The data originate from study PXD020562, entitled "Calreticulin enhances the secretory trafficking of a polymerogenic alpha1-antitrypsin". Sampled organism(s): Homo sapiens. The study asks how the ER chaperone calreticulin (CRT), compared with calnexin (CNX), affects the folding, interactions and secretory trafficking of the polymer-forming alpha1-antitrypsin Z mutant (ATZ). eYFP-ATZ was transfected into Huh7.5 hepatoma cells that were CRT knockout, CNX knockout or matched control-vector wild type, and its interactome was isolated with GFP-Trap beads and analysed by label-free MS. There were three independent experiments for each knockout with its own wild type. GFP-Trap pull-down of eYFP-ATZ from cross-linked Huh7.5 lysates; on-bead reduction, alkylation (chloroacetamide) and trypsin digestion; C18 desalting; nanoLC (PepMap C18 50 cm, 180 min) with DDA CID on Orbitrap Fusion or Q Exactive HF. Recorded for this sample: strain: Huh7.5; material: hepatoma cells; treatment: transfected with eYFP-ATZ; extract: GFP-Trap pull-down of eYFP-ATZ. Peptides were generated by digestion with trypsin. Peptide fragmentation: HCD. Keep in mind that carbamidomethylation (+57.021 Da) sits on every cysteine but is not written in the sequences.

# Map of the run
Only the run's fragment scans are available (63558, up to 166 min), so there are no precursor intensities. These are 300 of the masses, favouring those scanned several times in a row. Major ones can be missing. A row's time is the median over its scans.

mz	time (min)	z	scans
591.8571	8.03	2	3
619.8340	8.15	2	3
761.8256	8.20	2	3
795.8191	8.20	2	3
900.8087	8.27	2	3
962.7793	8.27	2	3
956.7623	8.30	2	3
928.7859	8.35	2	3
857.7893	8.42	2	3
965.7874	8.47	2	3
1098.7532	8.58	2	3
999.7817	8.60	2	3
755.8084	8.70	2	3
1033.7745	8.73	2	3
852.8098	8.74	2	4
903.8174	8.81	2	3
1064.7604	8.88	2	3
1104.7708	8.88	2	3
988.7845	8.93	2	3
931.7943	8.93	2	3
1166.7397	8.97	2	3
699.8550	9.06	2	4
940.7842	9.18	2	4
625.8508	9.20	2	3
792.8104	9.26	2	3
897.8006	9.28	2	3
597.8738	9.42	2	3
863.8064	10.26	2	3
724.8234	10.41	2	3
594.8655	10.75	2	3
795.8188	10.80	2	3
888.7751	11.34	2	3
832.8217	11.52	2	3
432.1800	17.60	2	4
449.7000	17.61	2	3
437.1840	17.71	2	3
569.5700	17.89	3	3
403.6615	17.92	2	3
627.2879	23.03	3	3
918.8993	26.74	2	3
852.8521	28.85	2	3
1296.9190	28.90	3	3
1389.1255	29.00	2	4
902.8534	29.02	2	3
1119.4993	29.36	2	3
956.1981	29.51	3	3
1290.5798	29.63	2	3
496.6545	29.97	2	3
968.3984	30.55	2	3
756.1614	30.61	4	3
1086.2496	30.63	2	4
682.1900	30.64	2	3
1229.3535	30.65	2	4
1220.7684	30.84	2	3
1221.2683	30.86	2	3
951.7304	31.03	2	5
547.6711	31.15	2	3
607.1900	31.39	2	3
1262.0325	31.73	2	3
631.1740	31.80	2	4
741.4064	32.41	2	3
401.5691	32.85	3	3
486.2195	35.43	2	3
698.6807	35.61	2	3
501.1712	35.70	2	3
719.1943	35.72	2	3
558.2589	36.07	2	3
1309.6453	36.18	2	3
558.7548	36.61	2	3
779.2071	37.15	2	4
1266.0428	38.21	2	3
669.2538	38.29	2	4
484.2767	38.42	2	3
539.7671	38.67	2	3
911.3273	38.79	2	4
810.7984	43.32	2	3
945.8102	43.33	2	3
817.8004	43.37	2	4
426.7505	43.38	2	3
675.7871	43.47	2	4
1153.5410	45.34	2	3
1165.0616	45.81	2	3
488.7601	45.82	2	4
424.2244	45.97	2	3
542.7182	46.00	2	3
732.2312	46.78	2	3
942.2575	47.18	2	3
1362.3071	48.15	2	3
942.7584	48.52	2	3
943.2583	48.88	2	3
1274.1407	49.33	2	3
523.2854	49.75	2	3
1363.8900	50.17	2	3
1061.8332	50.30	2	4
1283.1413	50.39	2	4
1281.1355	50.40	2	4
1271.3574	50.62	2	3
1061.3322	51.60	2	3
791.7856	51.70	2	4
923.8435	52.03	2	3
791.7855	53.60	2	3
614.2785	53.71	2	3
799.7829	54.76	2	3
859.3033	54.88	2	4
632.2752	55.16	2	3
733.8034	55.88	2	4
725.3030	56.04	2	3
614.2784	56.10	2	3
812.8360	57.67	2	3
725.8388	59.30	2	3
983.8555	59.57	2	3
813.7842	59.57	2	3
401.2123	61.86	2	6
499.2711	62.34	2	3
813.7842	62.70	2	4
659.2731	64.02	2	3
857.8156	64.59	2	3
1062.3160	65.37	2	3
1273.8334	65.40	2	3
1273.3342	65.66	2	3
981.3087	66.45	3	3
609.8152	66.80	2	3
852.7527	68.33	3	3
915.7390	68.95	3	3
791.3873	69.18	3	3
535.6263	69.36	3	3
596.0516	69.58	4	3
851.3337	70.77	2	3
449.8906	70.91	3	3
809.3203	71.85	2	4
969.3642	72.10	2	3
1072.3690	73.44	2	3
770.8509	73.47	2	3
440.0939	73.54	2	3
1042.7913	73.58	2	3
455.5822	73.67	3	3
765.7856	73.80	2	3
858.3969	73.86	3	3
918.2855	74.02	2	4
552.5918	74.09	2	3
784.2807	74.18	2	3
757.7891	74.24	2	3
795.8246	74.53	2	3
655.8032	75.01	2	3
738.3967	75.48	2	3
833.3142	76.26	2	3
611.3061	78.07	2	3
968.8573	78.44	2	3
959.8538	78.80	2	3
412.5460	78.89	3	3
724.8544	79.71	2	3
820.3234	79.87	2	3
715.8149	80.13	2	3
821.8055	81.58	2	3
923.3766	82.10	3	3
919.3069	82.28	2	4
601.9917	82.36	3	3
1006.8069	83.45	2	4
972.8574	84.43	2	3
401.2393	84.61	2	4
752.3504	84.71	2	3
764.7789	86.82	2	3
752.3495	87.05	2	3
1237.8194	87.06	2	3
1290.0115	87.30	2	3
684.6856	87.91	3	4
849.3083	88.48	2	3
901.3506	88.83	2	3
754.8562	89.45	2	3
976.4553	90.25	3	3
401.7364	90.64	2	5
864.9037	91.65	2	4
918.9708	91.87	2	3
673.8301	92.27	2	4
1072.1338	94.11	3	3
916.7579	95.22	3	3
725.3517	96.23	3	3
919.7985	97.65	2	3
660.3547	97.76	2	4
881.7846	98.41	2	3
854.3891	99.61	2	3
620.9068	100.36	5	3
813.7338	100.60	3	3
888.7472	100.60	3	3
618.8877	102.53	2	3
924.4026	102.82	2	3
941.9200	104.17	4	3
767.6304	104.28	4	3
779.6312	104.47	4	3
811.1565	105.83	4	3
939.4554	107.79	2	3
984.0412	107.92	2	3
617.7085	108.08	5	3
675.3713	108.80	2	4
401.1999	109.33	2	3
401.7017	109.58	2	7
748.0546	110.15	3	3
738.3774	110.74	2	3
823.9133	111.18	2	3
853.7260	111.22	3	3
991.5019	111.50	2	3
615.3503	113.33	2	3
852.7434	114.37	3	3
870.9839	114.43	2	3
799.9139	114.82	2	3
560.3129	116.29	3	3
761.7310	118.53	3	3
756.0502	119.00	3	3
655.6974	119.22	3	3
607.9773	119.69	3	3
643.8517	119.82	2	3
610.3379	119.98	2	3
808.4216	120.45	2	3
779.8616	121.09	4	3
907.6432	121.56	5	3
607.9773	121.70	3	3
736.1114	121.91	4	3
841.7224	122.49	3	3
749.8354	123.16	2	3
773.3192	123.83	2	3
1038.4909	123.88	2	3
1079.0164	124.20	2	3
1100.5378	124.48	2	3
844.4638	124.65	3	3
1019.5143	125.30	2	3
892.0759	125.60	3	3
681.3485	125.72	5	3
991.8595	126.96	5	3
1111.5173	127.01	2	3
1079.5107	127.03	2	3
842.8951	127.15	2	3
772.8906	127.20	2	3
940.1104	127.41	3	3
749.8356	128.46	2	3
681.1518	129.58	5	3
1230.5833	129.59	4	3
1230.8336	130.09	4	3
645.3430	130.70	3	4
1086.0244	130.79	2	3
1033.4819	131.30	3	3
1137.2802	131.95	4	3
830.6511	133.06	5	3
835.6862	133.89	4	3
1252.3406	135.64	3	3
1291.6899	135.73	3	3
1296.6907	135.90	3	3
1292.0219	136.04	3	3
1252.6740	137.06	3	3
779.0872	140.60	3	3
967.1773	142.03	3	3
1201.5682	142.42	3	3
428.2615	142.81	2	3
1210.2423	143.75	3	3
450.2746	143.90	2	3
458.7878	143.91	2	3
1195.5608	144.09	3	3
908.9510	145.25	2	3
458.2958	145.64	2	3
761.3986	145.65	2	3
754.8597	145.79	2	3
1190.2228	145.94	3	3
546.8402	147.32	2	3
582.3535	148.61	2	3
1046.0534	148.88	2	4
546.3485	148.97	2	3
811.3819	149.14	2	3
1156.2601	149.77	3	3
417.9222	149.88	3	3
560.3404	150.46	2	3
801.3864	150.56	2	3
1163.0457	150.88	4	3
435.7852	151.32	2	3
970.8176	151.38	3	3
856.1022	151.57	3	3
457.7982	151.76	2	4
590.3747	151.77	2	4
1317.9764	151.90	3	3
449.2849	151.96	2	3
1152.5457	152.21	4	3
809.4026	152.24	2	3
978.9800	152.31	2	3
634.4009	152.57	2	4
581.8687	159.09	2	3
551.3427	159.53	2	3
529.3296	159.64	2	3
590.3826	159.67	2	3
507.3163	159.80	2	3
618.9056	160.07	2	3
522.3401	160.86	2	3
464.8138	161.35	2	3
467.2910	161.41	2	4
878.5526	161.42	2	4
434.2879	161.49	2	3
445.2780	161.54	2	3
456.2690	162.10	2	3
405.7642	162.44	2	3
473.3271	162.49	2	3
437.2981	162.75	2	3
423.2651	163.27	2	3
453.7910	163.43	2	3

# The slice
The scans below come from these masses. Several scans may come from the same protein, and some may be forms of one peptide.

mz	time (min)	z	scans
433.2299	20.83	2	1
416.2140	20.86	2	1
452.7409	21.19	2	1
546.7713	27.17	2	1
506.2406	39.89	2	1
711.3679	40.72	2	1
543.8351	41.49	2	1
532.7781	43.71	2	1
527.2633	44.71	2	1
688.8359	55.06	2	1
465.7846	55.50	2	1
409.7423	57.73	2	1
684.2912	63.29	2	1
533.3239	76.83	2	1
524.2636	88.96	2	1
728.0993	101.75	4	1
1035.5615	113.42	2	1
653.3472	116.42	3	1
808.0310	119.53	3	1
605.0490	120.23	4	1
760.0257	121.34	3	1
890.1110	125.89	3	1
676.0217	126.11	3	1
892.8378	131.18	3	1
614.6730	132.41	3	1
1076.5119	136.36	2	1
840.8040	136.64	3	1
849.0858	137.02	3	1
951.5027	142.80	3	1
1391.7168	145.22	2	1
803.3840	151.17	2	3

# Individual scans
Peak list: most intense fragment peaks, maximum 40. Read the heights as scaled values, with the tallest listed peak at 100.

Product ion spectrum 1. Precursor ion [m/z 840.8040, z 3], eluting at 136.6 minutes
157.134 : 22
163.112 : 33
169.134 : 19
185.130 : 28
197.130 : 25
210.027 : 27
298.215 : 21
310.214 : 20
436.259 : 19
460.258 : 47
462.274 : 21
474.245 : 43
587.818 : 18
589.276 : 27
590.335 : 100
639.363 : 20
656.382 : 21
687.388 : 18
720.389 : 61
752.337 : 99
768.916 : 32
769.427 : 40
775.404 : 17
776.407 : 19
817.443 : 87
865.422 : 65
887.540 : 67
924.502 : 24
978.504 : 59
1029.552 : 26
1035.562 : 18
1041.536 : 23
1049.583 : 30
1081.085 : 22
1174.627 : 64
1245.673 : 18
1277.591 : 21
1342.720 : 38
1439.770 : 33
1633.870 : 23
Explained peaks: [(474.245, "y5"), (589.276, "y6"), (752.337, "y7"), (865.422, "y8"), (978.504, "y9"), (1174.627, "y11"), (587.818, "y11^2+"), (1245.673, "y12"), (1342.720, "y13"), (1439.770, "y14"), (720.389, "y14^2+"), (768.916, "y15^2+"), (1633.870, "y16"), (817.443, "y16^2+"), (185.130, "b2"), (298.215, "b3"), (887.540, "b9"), (157.134, "a2"), (169.134, "internal-PV-28"), (197.130, "internal-PV"), (310.214, "internal-PVL"), (436.259, "internal-PPLQ"), (460.258, "internal-PPPPA"), (462.274, "internal-PGPPL"), (590.335, "internal-PGPPLQ")]
Proposed peptide: ALLPGPPLQPPPPAPVLLYDQGGGR
Confidence in the match: confident

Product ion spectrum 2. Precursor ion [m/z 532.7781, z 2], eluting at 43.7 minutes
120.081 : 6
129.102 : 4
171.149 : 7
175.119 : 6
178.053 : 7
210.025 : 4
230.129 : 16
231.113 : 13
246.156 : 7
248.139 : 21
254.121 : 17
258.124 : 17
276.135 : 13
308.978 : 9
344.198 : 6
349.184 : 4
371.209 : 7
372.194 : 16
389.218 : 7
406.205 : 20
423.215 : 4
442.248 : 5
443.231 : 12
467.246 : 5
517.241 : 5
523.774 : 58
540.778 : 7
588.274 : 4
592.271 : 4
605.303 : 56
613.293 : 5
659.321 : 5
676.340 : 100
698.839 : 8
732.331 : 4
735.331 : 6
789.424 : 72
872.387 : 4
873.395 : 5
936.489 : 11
Explained peaks: [(175.119, "y1"), (349.184, "y3"), (406.205, "y4"), (605.303, "y6"), (676.340, "y7"), (789.424, "y8"), (936.489, "y9"), (276.135, "b2"), (389.218, "b3"), (517.241, "y5-17"), (588.274, "y6-17"), (258.124, "b2-18"), (371.209, "b3-18"), (372.194, "b3-17"), (442.248, "b4-18"), (443.231, "b4-17"), (248.139, "a2"), (523.774, "parent-18^2+"), (120.081, "immonium F")]
Proposed peptide: QFIAAQGSSR
Confidence in the match: confident

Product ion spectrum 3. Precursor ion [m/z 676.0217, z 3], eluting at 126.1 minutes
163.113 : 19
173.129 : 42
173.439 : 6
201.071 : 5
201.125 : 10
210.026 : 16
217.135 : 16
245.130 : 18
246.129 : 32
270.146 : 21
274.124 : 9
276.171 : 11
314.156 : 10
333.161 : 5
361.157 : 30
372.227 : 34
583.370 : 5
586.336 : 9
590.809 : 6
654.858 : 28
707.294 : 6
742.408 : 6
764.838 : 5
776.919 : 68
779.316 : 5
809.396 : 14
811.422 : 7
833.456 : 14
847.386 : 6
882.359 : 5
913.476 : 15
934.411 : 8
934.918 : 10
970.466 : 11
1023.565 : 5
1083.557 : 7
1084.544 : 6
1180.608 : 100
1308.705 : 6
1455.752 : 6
Explained peaks: none
Proposed peptide: unassigned

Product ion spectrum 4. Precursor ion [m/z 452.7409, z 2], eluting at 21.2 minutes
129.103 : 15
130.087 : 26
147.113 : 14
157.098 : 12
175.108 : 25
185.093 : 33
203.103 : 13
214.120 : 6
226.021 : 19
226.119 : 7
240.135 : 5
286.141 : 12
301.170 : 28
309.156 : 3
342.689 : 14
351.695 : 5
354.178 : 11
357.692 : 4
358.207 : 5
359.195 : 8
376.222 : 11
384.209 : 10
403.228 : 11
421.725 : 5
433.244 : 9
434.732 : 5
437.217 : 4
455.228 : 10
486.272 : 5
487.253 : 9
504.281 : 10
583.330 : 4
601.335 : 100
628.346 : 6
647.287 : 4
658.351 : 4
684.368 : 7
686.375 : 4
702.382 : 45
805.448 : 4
Explained peaks: [(147.113, "y1"), (376.222, "y3"), (504.281, "y4"), (601.335, "y5"), (301.170, "y5^2+"), (702.382, "y6"), (351.695, "y6^2+"), (203.103, "b2"), (129.103, "y1-18"), (130.087, "y1-17"), (358.207, "y3-18"), (359.195, "y3-17"), (486.272, "y4-18"), (487.253, "y4-17"), (684.368, "y6-18"), (342.689, "y6-18^2+"), (185.093, "b2-18"), (286.141, "b3-18"), (175.108, "a2"), (226.119, "internal-PQ"), (354.178, "internal-PQQ"), (455.228, "internal-TPQQ")]
Proposed peptide: TTTPQQTK
Confidence in the match: confident

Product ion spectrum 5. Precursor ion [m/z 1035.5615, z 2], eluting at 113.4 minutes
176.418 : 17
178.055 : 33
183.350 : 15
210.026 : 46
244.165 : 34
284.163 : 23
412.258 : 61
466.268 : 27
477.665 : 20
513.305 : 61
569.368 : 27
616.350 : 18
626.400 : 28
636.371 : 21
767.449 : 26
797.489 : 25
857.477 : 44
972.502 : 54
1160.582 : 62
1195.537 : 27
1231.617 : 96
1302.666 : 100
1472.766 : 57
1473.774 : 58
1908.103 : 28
Explained peaks: [(767.449, "y7"), (1160.582, "b9"), (1231.617, "b10"), (1302.666, "b11"), (1472.766, "b13"), (1473.774, "b13 13C")]
Proposed peptide: ACELFLRNRAAAVHTAIR as its M+1 isotope
Confidence in the match: doubtful
Alternatives: MLFLPESARWIQRTHGK - doubtful
More than one peptide fits the precursor and some of the fragments.

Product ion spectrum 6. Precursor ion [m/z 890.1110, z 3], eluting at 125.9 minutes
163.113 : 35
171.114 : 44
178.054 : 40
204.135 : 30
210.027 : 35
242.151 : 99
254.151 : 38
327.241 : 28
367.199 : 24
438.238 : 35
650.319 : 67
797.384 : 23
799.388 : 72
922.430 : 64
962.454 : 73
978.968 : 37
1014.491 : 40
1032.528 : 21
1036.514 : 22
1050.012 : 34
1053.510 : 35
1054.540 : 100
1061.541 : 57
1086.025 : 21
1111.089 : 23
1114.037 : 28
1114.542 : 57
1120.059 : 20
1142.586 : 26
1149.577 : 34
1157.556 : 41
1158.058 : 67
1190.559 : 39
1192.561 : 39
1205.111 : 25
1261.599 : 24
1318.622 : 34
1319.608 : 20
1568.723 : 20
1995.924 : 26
Explained peaks: [(204.135, "y2"), (367.199, "y3"), (438.238, "y4"), (650.319, "y6"), (797.384, "y7"), (1053.510, "y10"), (1190.559, "y11"), (1261.599, "y12"), (1318.622, "y13"), (1568.723, "y15"), (922.430, "y18^2+"), (978.968, "y19^2+"), (1014.491, "y20^2+"), (1050.012, "y21^2+"), (1114.037, "y23^2+"), (1157.556, "y24^2+"), (171.114, "b2"), (242.151, "b3"), (1114.542, "y23^2+ 13C"), (1158.058, "y24^2+ 13C")]
Proposed peptide: LGALSGAAALGFASYGAHGAQFPDAYGK
Confidence in the match: confident
Looks chimeric with: LGKDPNTYFIVGTAMVYPEEAEPK, 3+, precursor 890.45. Ions: y7 799.388, y8 962.454, b9 1036.514, y10 1192.561

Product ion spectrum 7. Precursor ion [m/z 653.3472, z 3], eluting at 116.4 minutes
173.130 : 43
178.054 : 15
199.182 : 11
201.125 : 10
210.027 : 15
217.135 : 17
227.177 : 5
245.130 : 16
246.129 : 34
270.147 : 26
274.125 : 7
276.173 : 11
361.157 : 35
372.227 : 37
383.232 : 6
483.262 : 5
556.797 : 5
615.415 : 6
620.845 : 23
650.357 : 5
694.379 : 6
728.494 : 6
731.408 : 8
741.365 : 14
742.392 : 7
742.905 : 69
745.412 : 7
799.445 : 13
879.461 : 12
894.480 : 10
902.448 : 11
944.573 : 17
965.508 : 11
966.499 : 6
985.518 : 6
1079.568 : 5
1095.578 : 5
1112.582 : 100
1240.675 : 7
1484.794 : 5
Explained peaks: [(372.227, "y4"), (902.448, "y8"), (1112.582, "y10"), (556.797, "y10^2+"), (1240.675, "y11"), (620.845, "y11^2+"), (694.379, "y12^2+"), (1484.794, "y13"), (742.905, "y13^2+"), (799.445, "y14^2+"), (879.461, "y15^2+"), (201.125, "b2"), (361.157, "b3"), (483.262, "y5-17"), (173.130, "a2"), (217.135, "internal-PF-28"), (245.130, "internal-PF"), (246.129, "internal-LC-28"), (274.125, "internal-LC"), (276.173, "internal-FK"), (741.365, "internal-PLCELQ")]
Proposed peptide: SLCIPFKPLCELQPGAK
Confidence in the match: confident

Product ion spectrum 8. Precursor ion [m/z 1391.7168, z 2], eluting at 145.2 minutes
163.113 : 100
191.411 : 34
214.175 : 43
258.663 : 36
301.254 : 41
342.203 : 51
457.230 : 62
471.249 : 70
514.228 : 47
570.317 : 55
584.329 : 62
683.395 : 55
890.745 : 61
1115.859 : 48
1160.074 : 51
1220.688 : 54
Explained peaks: [(342.203, "b3"), (471.249, "b4"), (584.329, "b5"), (683.395, "b6"), (457.230, "internal-DELV")]
Proposed peptide: ILDELVLPFQELQIDDNEYAYLK as its M+1 isotope
Confidence in the match: tentative

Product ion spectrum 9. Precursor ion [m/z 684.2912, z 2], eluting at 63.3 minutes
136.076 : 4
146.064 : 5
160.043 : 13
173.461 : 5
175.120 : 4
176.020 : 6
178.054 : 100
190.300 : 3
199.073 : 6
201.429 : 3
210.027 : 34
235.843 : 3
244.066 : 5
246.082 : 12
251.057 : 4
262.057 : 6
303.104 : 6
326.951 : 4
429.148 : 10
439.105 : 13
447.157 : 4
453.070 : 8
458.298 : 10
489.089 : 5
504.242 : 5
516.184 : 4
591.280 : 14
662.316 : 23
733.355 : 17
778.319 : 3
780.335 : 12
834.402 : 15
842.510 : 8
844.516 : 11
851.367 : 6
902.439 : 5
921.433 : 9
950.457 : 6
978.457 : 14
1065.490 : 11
Explained peaks: [(175.120, "y1"), (504.242, "y4"), (591.280, "y5"), (662.316, "y6"), (733.355, "y7"), (834.402, "y8"), (921.433, "y9"), (978.457, "y10"), (1065.490, "y11"), (303.104, "b2"), (447.157, "b4"), (429.148, "b4-18"), (516.184, "b5-18"), (146.064, "a1")]
Proposed peptide: (ac)-MESGSTAASEEAR
Confidence in the match: confident

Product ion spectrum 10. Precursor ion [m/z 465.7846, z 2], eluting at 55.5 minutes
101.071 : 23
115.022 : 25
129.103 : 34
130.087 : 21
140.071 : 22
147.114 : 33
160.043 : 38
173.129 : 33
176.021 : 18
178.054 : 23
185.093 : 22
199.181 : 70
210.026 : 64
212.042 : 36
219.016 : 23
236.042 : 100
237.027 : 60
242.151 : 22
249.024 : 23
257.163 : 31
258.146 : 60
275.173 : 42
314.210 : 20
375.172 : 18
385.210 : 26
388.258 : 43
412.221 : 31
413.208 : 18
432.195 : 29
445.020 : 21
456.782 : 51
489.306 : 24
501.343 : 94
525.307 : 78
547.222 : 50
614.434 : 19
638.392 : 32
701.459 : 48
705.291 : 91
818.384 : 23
Explained peaks: [(147.114, "y1"), (275.173, "y2"), (388.258, "y3"), (501.343, "y4"), (614.434, "y5"), (701.459, "y6"), (129.103, "y1-18"), (130.087, "y1-17"), (257.163, "y2-18"), (258.146, "y2-17"), (412.221, "b4-18"), (413.208, "b4-17"), (525.307, "b5-18"), (638.392, "b6-18"), (101.071, "a1"), (456.782, "parent-18^2+"), (314.210, "internal-SIL")]
Proposed peptide: QTSILIQK
Confidence in the match: confident

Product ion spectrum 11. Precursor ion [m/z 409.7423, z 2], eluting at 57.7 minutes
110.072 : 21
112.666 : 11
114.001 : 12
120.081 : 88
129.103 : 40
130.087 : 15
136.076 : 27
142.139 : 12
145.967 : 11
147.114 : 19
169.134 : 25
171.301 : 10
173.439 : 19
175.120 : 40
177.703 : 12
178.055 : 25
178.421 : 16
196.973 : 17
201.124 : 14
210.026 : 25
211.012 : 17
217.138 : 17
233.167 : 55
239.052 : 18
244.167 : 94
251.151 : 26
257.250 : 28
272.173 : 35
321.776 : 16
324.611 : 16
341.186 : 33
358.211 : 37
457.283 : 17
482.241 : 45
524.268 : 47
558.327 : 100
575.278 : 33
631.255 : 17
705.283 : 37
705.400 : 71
Explained peaks: [(147.114, "y1"), (244.167, "y2"), (358.211, "y3"), (457.283, "y4"), (558.327, "y5"), (705.400, "y6"), (129.103, "y1-18"), (130.087, "y1-17"), (341.186, "y3-17"), (233.167, "a2"), (201.124, "internal-TV"), (120.081, "immonium F")]
Proposed peptide: IFTVNPK
Confidence in the match: confident

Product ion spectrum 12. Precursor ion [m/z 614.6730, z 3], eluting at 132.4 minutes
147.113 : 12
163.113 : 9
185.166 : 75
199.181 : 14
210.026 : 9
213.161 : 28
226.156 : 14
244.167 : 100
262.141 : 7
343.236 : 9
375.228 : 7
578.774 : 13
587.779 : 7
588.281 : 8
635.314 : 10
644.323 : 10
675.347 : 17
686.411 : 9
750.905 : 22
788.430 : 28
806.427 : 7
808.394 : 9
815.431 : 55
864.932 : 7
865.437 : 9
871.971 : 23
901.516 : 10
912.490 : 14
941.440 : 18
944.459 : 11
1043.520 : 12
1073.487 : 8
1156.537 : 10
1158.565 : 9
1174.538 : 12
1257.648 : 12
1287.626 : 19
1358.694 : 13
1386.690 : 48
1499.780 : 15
Explained peaks: [(147.113, "y1"), (244.167, "y2"), (343.236, "y3"), (686.411, "y6"), (750.905, "y13^2+"), (815.431, "y14^2+"), (871.971, "y15^2+"), (213.161, "b2"), (912.490, "b8"), (1043.520, "b9"), (1386.690, "b12"), (1499.780, "b13"), (226.156, "y2-18"), (806.427, "y14-18^2+"), (185.166, "a2"), (1358.694, "a12")]
Proposed peptide: VLEGLREDMLETLVPK
Confidence in the match: confident

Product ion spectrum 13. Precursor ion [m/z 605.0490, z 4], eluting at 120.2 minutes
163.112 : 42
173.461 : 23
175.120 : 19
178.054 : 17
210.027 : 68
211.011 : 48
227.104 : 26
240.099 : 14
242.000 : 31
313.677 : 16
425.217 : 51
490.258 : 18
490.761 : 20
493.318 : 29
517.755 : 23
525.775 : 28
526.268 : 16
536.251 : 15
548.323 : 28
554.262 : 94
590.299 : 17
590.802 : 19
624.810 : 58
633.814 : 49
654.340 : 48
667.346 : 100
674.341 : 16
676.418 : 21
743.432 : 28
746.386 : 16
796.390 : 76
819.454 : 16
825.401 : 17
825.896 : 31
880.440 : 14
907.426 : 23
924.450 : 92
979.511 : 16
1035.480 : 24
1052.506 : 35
Explained peaks: [(175.120, "y1"), (425.217, "y3"), (554.262, "y4"), (667.346, "y5"), (796.390, "y6"), (924.450, "y7"), (1052.506, "y8"), (654.340, "b6"), (880.440, "b8"), (979.511, "b9"), (490.258, "b9^2+"), (525.775, "b10^2+"), (590.299, "b11^2+"), (633.814, "b12^2+"), (536.251, "y4-18"), (907.426, "y7-17"), (1035.480, "y8-17"), (517.755, "y8-18^2+"), (825.401, "y14-17^2+"), (624.810, "b12-18^2+"), (674.341, "b13-18^2+"), (227.104, "internal-PE"), (490.761, "b9^2+ 13C"), (590.802, "b11^2+ 13C"), (825.896, "y14-17^2+ 13C")]
Proposed peptide: HKGSPFPEVAESVQQELESYR
Confidence in the match: confident

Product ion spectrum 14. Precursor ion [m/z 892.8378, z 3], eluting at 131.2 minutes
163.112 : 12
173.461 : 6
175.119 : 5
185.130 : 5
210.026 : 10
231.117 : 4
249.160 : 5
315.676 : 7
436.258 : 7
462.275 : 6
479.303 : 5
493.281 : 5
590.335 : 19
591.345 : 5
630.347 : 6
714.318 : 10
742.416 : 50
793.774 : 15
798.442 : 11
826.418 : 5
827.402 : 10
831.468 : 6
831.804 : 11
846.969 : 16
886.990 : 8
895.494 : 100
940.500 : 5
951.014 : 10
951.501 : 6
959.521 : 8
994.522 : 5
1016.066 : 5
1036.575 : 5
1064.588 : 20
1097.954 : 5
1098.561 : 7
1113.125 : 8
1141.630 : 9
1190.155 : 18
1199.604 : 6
Relative to scan 1, this peptide measures about 156.10 Da heavier. Shared peaks include that scan's b2. Shifted by that mass, divided by the ion's charge: that scan's y5 to 630.347 (y6 here), y14^2+ to 798.442 (y15^2+ here), y15^2+ to 846.969 (y16^2+ here), y16^2+ to 895.494 (y17^2+ here).
Explained peaks: [(175.119, "y1"), (630.347, "y6"), (315.676, "y6^2+"), (798.442, "y15^2+"), (846.969, "y16^2+"), (895.494, "y17^2+"), (959.521, "y18^2+"), (1016.066, "y19^2+"), (1064.588, "y20^2+"), (1113.125, "y21^2+"), (1141.630, "y22^2+"), (1190.155, "y23^2+"), (793.774, "y23^3+"), (831.468, "y24^3+"), (185.130, "b2"), (886.990, "y17-17^2+"), (951.014, "y18-17^2+"), (436.258, "internal-PPLQ"), (462.275, "internal-PGPPL"), (590.335, "internal-PGPPLQ"), (831.804, "y24^3+ 13C")]
Proposed peptide: ALLPGPPLQPPPPAPVLLYDQGGGRR
Confidence in the match: fairly confident

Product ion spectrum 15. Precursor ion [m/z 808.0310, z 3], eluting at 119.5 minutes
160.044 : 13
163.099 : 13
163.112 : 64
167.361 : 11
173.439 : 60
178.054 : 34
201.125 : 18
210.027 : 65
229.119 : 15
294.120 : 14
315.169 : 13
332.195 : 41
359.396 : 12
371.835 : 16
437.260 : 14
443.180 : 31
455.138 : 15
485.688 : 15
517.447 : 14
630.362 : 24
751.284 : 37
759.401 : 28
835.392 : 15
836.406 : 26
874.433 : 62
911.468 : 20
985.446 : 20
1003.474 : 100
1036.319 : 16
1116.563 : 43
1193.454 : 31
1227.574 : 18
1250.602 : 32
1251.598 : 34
Explained peaks: [(332.195, "y3"), (630.362, "y6"), (759.401, "y7"), (874.433, "y8"), (1003.474, "y9"), (1116.563, "y10"), (836.406, "y15^2+"), (229.119, "b2"), (751.284, "b6"), (1193.454, "b10"), (315.169, "y3-17"), (201.125, "a2"), (443.180, "internal-PSEE")]
Proposed peptide: VEEDDYPSEELLEDENAINAK
Confidence in the match: fairly confident

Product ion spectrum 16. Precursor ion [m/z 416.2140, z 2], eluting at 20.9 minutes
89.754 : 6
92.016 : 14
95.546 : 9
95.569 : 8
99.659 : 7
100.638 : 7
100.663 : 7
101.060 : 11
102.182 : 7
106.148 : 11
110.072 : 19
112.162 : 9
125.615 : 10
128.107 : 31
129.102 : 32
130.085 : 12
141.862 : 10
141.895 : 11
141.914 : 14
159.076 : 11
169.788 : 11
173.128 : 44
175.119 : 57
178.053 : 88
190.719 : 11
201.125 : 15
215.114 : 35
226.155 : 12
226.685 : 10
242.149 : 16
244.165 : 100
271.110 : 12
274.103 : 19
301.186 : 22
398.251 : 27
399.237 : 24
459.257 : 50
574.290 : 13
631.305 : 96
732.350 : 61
Explained peaks: [(244.165, "y2"), (459.257, "y4"), (574.290, "y5"), (631.305, "y6"), (732.350, "y7"), (201.125, "b2"), (129.102, "y1-18"), (130.085, "y1-17"), (226.155, "y2-18"), (173.128, "a2"), (159.076, "internal-TG"), (274.103, "internal-TGD")]
Proposed peptide: VTGDSQPK
Confidence in the match: confident

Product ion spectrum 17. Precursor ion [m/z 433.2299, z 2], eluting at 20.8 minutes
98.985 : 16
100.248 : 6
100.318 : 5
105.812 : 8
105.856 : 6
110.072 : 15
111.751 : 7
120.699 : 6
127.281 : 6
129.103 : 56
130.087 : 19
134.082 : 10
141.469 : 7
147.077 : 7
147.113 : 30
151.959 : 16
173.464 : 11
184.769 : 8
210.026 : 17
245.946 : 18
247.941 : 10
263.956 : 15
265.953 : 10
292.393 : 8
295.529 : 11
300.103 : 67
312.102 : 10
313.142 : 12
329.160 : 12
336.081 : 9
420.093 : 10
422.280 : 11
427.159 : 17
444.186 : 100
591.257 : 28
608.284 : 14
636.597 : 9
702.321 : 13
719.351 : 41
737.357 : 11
Explained peaks: [(147.113, "y1"), (422.280, "y3"), (329.160, "b3"), (444.186, "b4"), (591.257, "b5"), (719.351, "b6"), (129.103, "y1-18"), (130.087, "y1-17"), (427.159, "b4-17"), (702.321, "b6-17")]
Proposed peptide: RGDDFKK
Confidence in the match: fairly confident

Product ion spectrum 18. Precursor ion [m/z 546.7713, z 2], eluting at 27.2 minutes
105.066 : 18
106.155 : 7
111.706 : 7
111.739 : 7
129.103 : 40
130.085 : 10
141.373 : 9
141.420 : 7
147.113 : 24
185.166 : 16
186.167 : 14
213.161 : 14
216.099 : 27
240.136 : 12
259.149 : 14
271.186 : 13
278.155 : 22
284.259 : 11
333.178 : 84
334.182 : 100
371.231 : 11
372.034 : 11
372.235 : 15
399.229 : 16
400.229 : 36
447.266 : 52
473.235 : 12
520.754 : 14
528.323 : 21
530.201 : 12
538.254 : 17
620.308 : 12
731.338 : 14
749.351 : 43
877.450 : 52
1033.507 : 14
Explained peaks: [(147.113, "y1"), (278.155, "y2"), (620.308, "y5"), (749.351, "y6"), (877.450, "y7"), (216.099, "b2"), (473.235, "b4"), (129.103, "y1-18"), (130.085, "y1-17"), (731.338, "y6-18"), (538.254, "parent-17^2+"), (371.231, "internal-KEI")]
Proposed peptide: SQKEINDMK
Confidence in the match: confident

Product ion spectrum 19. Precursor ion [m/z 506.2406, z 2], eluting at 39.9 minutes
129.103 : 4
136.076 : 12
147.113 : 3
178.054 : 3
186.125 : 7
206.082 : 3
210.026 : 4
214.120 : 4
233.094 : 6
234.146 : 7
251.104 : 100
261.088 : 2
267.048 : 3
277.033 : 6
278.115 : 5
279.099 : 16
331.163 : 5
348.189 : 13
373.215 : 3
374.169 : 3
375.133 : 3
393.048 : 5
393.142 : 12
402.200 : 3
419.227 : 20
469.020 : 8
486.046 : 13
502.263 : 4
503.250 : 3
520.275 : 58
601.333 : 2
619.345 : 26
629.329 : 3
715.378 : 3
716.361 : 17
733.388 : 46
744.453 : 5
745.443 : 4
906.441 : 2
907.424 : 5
Explained peaks: [(147.113, "y1"), (234.146, "y2"), (348.189, "y3"), (419.227, "y4"), (520.275, "y5"), (619.345, "y6"), (733.388, "y7"), (279.099, "b2"), (393.142, "b3"), (129.103, "y1-18"), (331.163, "y3-17"), (402.200, "y4-17"), (502.263, "y5-18"), (503.250, "y5-17"), (601.333, "y6-18"), (715.378, "y7-18"), (716.361, "y7-17"), (261.088, "b2-18"), (375.133, "b3-18"), (251.104, "a2"), (186.125, "internal-NV-28"), (214.120, "internal-NV"), (278.115, "internal-YN"), (374.169, "internal-TANS"), (136.076, "immonium Y")]
Proposed peptide: DYNVTANSK
Confidence in the match: confident

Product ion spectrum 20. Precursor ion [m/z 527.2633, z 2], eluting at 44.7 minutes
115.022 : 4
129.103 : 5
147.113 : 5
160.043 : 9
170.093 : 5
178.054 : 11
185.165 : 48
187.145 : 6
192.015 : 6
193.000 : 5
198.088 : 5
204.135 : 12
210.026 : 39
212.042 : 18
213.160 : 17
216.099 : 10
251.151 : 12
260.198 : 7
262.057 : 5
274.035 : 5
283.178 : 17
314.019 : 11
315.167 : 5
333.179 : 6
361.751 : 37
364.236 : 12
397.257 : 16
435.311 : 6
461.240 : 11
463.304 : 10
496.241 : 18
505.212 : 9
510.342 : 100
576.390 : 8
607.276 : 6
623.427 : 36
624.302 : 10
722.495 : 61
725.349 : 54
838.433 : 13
Explained peaks: [(147.113, "y1"), (204.135, "y2"), (333.179, "y3"), (496.241, "y4"), (624.302, "y5"), (725.349, "y6"), (838.433, "y7"), (216.099, "b3"), (129.103, "y1-18"), (315.167, "y3-18"), (607.276, "y5-17"), (461.240, "y8-18^2+"), (198.088, "b3-18")]
Proposed peptide: GGTLTQYEGK
Confidence in the match: confident

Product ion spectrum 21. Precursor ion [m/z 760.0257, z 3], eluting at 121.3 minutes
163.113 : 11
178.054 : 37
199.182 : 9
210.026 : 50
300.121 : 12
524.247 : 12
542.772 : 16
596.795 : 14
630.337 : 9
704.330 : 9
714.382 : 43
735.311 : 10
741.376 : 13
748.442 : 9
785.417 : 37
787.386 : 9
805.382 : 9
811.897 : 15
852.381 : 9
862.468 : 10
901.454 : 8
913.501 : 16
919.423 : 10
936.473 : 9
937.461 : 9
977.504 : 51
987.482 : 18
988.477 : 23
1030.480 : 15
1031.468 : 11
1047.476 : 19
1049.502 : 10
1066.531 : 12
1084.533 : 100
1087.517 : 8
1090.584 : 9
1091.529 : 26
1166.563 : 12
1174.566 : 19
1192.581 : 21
Explained peaks: [(714.382, "y6"), (785.417, "y7"), (987.482, "y9"), (1084.533, "y10"), (542.772, "y10^2+"), (704.330, "b7"), (805.382, "b8"), (919.423, "b9"), (1047.476, "b10"), (1066.531, "y10-18"), (300.121, "internal-PSD")]
Proposed peptide: LPDGSSFTNQFPSDAPLEEAR
Confidence in the match: fairly confident

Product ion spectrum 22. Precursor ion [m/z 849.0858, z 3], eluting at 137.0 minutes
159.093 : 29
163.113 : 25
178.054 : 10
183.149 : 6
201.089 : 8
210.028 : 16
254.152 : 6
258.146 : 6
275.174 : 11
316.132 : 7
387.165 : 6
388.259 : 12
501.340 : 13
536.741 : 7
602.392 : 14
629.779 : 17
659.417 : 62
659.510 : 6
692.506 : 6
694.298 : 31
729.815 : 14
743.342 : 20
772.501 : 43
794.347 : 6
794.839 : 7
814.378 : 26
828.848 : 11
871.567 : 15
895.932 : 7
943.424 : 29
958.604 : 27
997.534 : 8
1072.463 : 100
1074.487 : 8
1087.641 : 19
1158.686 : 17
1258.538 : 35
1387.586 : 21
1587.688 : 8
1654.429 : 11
Explained peaks: [(275.174, "y2"), (388.259, "y3"), (501.340, "y4"), (602.392, "y5"), (659.417, "y6"), (772.501, "y7"), (871.567, "y8"), (958.604, "y9"), (1087.641, "y10"), (1158.686, "y11"), (743.342, "b7"), (814.378, "b8"), (943.424, "b9"), (1072.463, "b10"), (536.741, "b10^2+"), (1258.538, "b11"), (629.779, "b11^2+"), (1387.586, "b12"), (694.298, "b12^2+"), (729.815, "b13^2+"), (1587.688, "b14"), (794.347, "b14^2+"), (258.146, "y2-17"), (828.848, "b15-18^2+"), (201.089, "internal-EA"), (316.132, "internal-EW"), (159.093, "immonium W")]
Proposed peptide: RGEAEAEAEEWEAESVLGTLLQK
Confidence in the match: confident

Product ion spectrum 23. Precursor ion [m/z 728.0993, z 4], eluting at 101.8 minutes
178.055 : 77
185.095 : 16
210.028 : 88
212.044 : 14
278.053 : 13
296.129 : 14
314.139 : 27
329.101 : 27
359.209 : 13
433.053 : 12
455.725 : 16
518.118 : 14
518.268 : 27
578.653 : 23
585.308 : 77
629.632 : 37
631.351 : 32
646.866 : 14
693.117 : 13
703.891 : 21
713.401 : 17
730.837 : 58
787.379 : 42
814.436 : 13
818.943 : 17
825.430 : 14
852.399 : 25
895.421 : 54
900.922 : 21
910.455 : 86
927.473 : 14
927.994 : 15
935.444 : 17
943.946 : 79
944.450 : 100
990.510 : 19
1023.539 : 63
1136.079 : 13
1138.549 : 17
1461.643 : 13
Explained peaks: none
Proposed peptide: unassigned

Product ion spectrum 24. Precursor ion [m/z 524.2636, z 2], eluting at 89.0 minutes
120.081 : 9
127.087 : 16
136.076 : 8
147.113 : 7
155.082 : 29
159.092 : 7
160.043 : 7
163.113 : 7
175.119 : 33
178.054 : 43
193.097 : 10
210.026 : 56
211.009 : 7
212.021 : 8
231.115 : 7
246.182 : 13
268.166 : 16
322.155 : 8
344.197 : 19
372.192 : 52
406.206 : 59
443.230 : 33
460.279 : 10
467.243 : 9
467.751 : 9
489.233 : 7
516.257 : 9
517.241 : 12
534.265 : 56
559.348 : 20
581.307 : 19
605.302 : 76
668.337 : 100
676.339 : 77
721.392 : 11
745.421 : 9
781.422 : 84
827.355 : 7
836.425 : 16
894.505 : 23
Relative to scan 2, this peptide measures about 17.03 Da lighter. The peaks in common include scan 2's y1, y4, y6 and y7. Shifted by that mass: that scan's b3 to 372.192.
Explained peaks: [(175.119, "y1"), (406.206, "y4"), (534.265, "y5"), (605.302, "y6"), (676.339, "y7"), (372.192, "b3"), (443.230, "b4"), (516.257, "y5-18"), (517.241, "y5-17"), (231.115, "a2"), (344.197, "a3"), (120.081, "immonium F")]
Proposed peptide: (pyro)-QFIAAQGSSR
Confidence in the match: confident

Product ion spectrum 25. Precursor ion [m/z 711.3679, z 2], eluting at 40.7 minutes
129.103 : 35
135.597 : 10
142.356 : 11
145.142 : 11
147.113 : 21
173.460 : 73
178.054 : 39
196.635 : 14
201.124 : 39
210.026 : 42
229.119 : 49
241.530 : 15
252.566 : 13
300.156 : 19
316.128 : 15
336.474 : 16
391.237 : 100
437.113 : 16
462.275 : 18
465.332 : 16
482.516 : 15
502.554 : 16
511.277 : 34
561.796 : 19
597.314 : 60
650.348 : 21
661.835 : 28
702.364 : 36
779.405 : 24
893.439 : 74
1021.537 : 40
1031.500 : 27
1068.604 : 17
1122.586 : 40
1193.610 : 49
Explained peaks: [(147.113, "y1"), (391.237, "y3"), (462.275, "y4"), (650.348, "y6"), (779.405, "y7"), (893.439, "y8"), (1021.537, "y9"), (511.277, "y9^2+"), (1122.586, "y10"), (561.796, "y10^2+"), (1193.610, "y11"), (597.314, "y11^2+"), (661.835, "y12^2+"), (229.119, "b2"), (300.156, "b3"), (1031.500, "b10"), (129.103, "y1-18"), (201.124, "a2"), (702.364, "parent-18^2+")]
Proposed peptide: VEATKNETSAPFK
Confidence in the match: confident

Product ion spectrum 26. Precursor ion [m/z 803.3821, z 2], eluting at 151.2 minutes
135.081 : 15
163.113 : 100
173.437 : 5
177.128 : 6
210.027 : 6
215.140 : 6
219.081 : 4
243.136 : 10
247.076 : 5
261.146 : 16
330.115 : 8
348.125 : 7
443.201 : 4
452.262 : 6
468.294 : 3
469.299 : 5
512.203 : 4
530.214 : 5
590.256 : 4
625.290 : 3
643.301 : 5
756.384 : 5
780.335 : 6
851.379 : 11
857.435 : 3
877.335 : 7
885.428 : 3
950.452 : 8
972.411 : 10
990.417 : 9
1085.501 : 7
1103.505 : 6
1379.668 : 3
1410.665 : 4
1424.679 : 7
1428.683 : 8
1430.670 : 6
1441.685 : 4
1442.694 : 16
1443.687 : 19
Explained peaks: [(261.146, "y2"), (247.076, "b2"), (348.125, "b3"), (590.256, "b5"), (877.335, "b8"), (990.417, "b9"), (1103.505, "b10"), (243.136, "y2-18"), (330.115, "b3-18"), (443.201, "b4-18"), (972.411, "b9-18"), (1085.501, "b10-18"), (219.081, "a2")]
Proposed peptide: DMTLEGDDLILEIE
Confidence in the match: confident

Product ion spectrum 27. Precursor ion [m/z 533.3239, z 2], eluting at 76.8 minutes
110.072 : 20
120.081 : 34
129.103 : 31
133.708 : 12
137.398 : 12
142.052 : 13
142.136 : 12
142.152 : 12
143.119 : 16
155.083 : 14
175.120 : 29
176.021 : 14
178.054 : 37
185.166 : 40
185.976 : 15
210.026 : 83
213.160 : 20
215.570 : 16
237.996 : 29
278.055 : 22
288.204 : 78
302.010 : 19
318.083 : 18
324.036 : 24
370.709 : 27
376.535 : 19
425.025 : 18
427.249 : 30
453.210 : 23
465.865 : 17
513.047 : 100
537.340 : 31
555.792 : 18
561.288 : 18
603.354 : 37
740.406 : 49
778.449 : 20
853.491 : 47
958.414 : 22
Explained peaks: [(175.120, "y1"), (288.204, "y2"), (603.354, "y5"), (740.406, "y6"), (370.709, "y6^2+"), (853.491, "y7"), (427.249, "y7^2+"), (213.160, "b2"), (778.449, "b7"), (185.166, "a2"), (453.210, "internal-HSLD"), (110.072, "immonium H")]
Proposed peptide: IVLHSLDLR
Confidence in the match: confident

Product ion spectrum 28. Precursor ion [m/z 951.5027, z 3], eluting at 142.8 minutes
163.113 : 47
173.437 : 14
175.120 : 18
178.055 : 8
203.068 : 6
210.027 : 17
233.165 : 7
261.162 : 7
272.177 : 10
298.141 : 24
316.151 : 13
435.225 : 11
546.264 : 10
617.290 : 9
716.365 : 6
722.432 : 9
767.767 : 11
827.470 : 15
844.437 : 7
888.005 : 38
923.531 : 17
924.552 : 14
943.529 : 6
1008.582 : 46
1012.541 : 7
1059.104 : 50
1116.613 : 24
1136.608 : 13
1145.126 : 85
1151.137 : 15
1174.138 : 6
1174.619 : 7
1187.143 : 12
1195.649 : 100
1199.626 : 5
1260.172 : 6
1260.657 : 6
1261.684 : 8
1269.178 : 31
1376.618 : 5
Explained peaks: [(175.120, "y1"), (888.005, "y15^2+"), (923.531, "y16^2+"), (1008.582, "y18^2+"), (1059.104, "y19^2+"), (1116.613, "y20^2+"), (1145.126, "y21^2+"), (1195.649, "y22^2+"), (1269.178, "y23^2+"), (203.068, "b2"), (316.151, "b3"), (943.529, "y17-17^2+"), (1136.608, "y21-17^2+"), (1187.143, "y22-17^2+"), (1260.172, "y23-18^2+"), (1260.657, "y23-17^2+"), (298.141, "b3-18"), (546.264, "b5-18"), (233.165, "internal-LF-28"), (261.162, "internal-LF")]
Proposed peptide: N(deam)SLFTGDTLGAGQFSFQRPLLVLVDR
Confidence in the match: fairly confident

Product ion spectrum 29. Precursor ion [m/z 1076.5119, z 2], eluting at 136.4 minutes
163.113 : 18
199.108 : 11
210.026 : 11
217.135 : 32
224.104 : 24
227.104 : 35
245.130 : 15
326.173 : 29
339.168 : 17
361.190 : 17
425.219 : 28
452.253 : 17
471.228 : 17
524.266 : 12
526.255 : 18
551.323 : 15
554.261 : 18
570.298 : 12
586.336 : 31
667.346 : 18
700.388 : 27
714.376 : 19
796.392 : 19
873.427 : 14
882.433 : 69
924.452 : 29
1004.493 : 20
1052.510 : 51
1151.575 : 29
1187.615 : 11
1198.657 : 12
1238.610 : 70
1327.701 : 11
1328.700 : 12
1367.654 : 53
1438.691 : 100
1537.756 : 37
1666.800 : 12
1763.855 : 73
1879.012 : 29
Relative to scan 13, the neutral mass is about 265.16 Da lighter. Recurring here: scan 13's y3, y4, y5, y6, y7 and y8.
Explained peaks: [(425.219, "y3"), (554.261, "y4"), (667.346, "y5"), (796.392, "y6"), (924.452, "y7"), (1052.510, "y8"), (1151.575, "y9"), (1238.610, "y10"), (1367.654, "y11"), (1438.691, "y12"), (1537.756, "y13"), (1666.800, "y14"), (1763.855, "y15"), (882.433, "y15^2+"), (1004.493, "y17^2+"), (873.427, "y15-18^2+"), (224.104, "b3-18"), (199.108, "internal-PE-28"), (217.135, "internal-PF-28"), (227.104, "internal-PE"), (245.130, "internal-PF"), (326.173, "internal-PEV"), (471.228, "internal-PFPE"), (526.255, "internal-PEVAE"), (570.298, "internal-PFPEV")]
Proposed peptide: GSPFPEVAESVQQELESYR
Confidence in the match: confident

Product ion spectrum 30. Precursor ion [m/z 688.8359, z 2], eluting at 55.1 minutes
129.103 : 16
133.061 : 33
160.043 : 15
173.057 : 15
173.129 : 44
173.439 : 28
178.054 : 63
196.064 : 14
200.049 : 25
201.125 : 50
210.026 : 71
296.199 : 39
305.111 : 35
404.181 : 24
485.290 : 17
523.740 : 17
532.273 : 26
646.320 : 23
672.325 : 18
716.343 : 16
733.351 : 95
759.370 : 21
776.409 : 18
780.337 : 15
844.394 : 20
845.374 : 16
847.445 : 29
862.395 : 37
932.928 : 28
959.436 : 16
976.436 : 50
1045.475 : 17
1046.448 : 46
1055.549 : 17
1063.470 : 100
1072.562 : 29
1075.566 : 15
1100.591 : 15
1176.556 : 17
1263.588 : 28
Explained peaks: [(133.061, "y1"), (305.111, "y3"), (404.181, "y4"), (532.273, "y5"), (646.320, "y6"), (733.351, "y7"), (862.395, "y8"), (976.436, "y9"), (1063.470, "y10"), (1176.556, "y11"), (1263.588, "y12"), (201.125, "b2"), (1072.562, "b10"), (173.057, "y2-17"), (844.394, "y8-18"), (845.374, "y8-17"), (1046.448, "y10-17"), (296.199, "b3-18"), (1055.549, "b10-17"), (173.129, "a2")]
Proposed peptide: ISLSNESNKVN(deam)GN
Confidence in the match: leaning
Alternatives: ISLSNESNKVNGN(deam) - doubtful
The doubt is over which residue is modified.

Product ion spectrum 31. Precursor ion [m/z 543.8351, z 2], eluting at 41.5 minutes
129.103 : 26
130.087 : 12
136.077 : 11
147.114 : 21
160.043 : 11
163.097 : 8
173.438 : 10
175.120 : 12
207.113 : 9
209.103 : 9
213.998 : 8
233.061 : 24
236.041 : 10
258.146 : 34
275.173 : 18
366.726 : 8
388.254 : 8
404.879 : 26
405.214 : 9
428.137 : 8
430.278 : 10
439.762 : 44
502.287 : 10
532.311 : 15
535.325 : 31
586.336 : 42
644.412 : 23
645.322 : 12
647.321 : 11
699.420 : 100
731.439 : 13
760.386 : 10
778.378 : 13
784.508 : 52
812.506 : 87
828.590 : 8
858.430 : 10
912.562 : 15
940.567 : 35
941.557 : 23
Against scan 10, this peptide measures about 156.10 Da heavier. Shared peaks include that scan's y1, y2 and y3.
Explained peaks: [(147.114, "y1"), (275.173, "y2"), (388.254, "y3"), (586.336, "b5"), (699.420, "b6"), (812.506, "b7"), (940.567, "b8"), (129.103, "y1-18"), (130.087, "y1-17"), (258.146, "y2-17"), (912.562, "y8-18"), (784.508, "a7"), (535.325, "parent-17^2+")]
Proposed peptide: RQTSILIQK
Confidence in the match: fairly confident

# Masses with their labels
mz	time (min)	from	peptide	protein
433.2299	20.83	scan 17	RGDDFKK	UBXN4
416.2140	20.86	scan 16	VTGDSQPK	SRP72
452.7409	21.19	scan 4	TTTPQQTK	MARS1
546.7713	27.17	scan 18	SQKEINDMK	CKAP4
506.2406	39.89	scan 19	DYNVTANSK	LDHA
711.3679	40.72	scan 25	VEATKNETSAPFK	EPRS1
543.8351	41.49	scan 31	RQTSILIQK	SPINK1
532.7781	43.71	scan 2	QFIAAQGSSR	EPRS1
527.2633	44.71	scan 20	GGTLTQYEGK	UGP2
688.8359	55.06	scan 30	ISLSNESNKVN(deam)GN (site uncertain)	PYGL
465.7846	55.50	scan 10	QTSILIQK	SPINK1
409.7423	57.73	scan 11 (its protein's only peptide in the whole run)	IFTVNPK	LPIN1 (or a close relative) (rests on one peptide)
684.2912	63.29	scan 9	(ac)-MESGSTAASEEAR	PRKAR1A
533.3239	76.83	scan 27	IVLHSLDLR	TRMT1
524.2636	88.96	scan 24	(pyro)-QFIAAQGSSR	EPRS1
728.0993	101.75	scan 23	unknown	-
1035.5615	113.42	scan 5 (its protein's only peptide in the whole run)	ACELFLRNRAAAVHTAIR as its M+1 isotope (only a guess)	EXOC8, if the peptide is right (rests on one peptide)
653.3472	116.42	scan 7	SLCIPFKPLCELQPGAK	EPRS1
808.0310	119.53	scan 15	VEEDDYPSEELLEDENAINAK	MIA3
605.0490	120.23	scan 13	HKGSPFPEVAESVQQELESYR	SCFD1
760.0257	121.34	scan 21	LPDGSSFTNQFPSDAPLEEAR	UBXN4
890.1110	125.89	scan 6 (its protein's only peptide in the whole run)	LGALSGAAALGFASYGAHGAQFPDAYGK	TMEM256 (rests on one peptide)
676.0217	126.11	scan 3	unknown	-
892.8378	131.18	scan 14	ALLPGPPLQPPPPAPVLLYDQGGGRR	DUSP9
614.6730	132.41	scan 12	VLEGLREDMLETLVPK	GPKOW
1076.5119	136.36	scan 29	GSPFPEVAESVQQELESYR	SCFD1
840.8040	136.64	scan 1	ALLPGPPLQPPPPAPVLLYDQGGGR	DUSP9
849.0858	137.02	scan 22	RGEAEAEAEEWEAESVLGTLLQK	DUSP9
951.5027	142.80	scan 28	N(deam)SLFTGDTLGAGQFSFQRPLLVLVDR	SCFD1
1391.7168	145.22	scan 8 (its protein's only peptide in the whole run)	ILDELVLPFQELQIDDNEYAYLK as its M+1 isotope (uncertain)	HNF4A, if the peptide is right (rests on one peptide)
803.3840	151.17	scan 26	DMTLEGDDLILEIE	PC

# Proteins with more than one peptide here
- Scans 1, 14 and 22: 3 peptides of Dual specificity protein phosphatase 9 (DUSP9, Q99956). These scans cover residues 63-88 and 90-112 of its 384 residues.
- Scans 2, 7, 24 and 25: 3 peptides of Bifunctional glutamate/proline--tRNA ligase (EPRS1, P07814). These scans cover residues 473-482, 721-733 and 1478-1494 of its 1512 residues.
- Scans 10 and 31: 2 peptides of Serine protease inhibitor Kazal-type 1 (SPINK1, P00995). These scans cover residues 67-75 of its 79 residues.
- Scans 13, 28 and 29: 3 peptides of Sec1 family domain-containing protein 1 (SCFD1, Q8WVM8). These scans cover residues 238-263 and 329-349 of its 642 residues.
- Scans 17 and 21: 2 peptides of UBX domain-containing protein 4 (UBXN4, Q92575). These scans cover residues 326-346 and 474-480 of its 508 residues.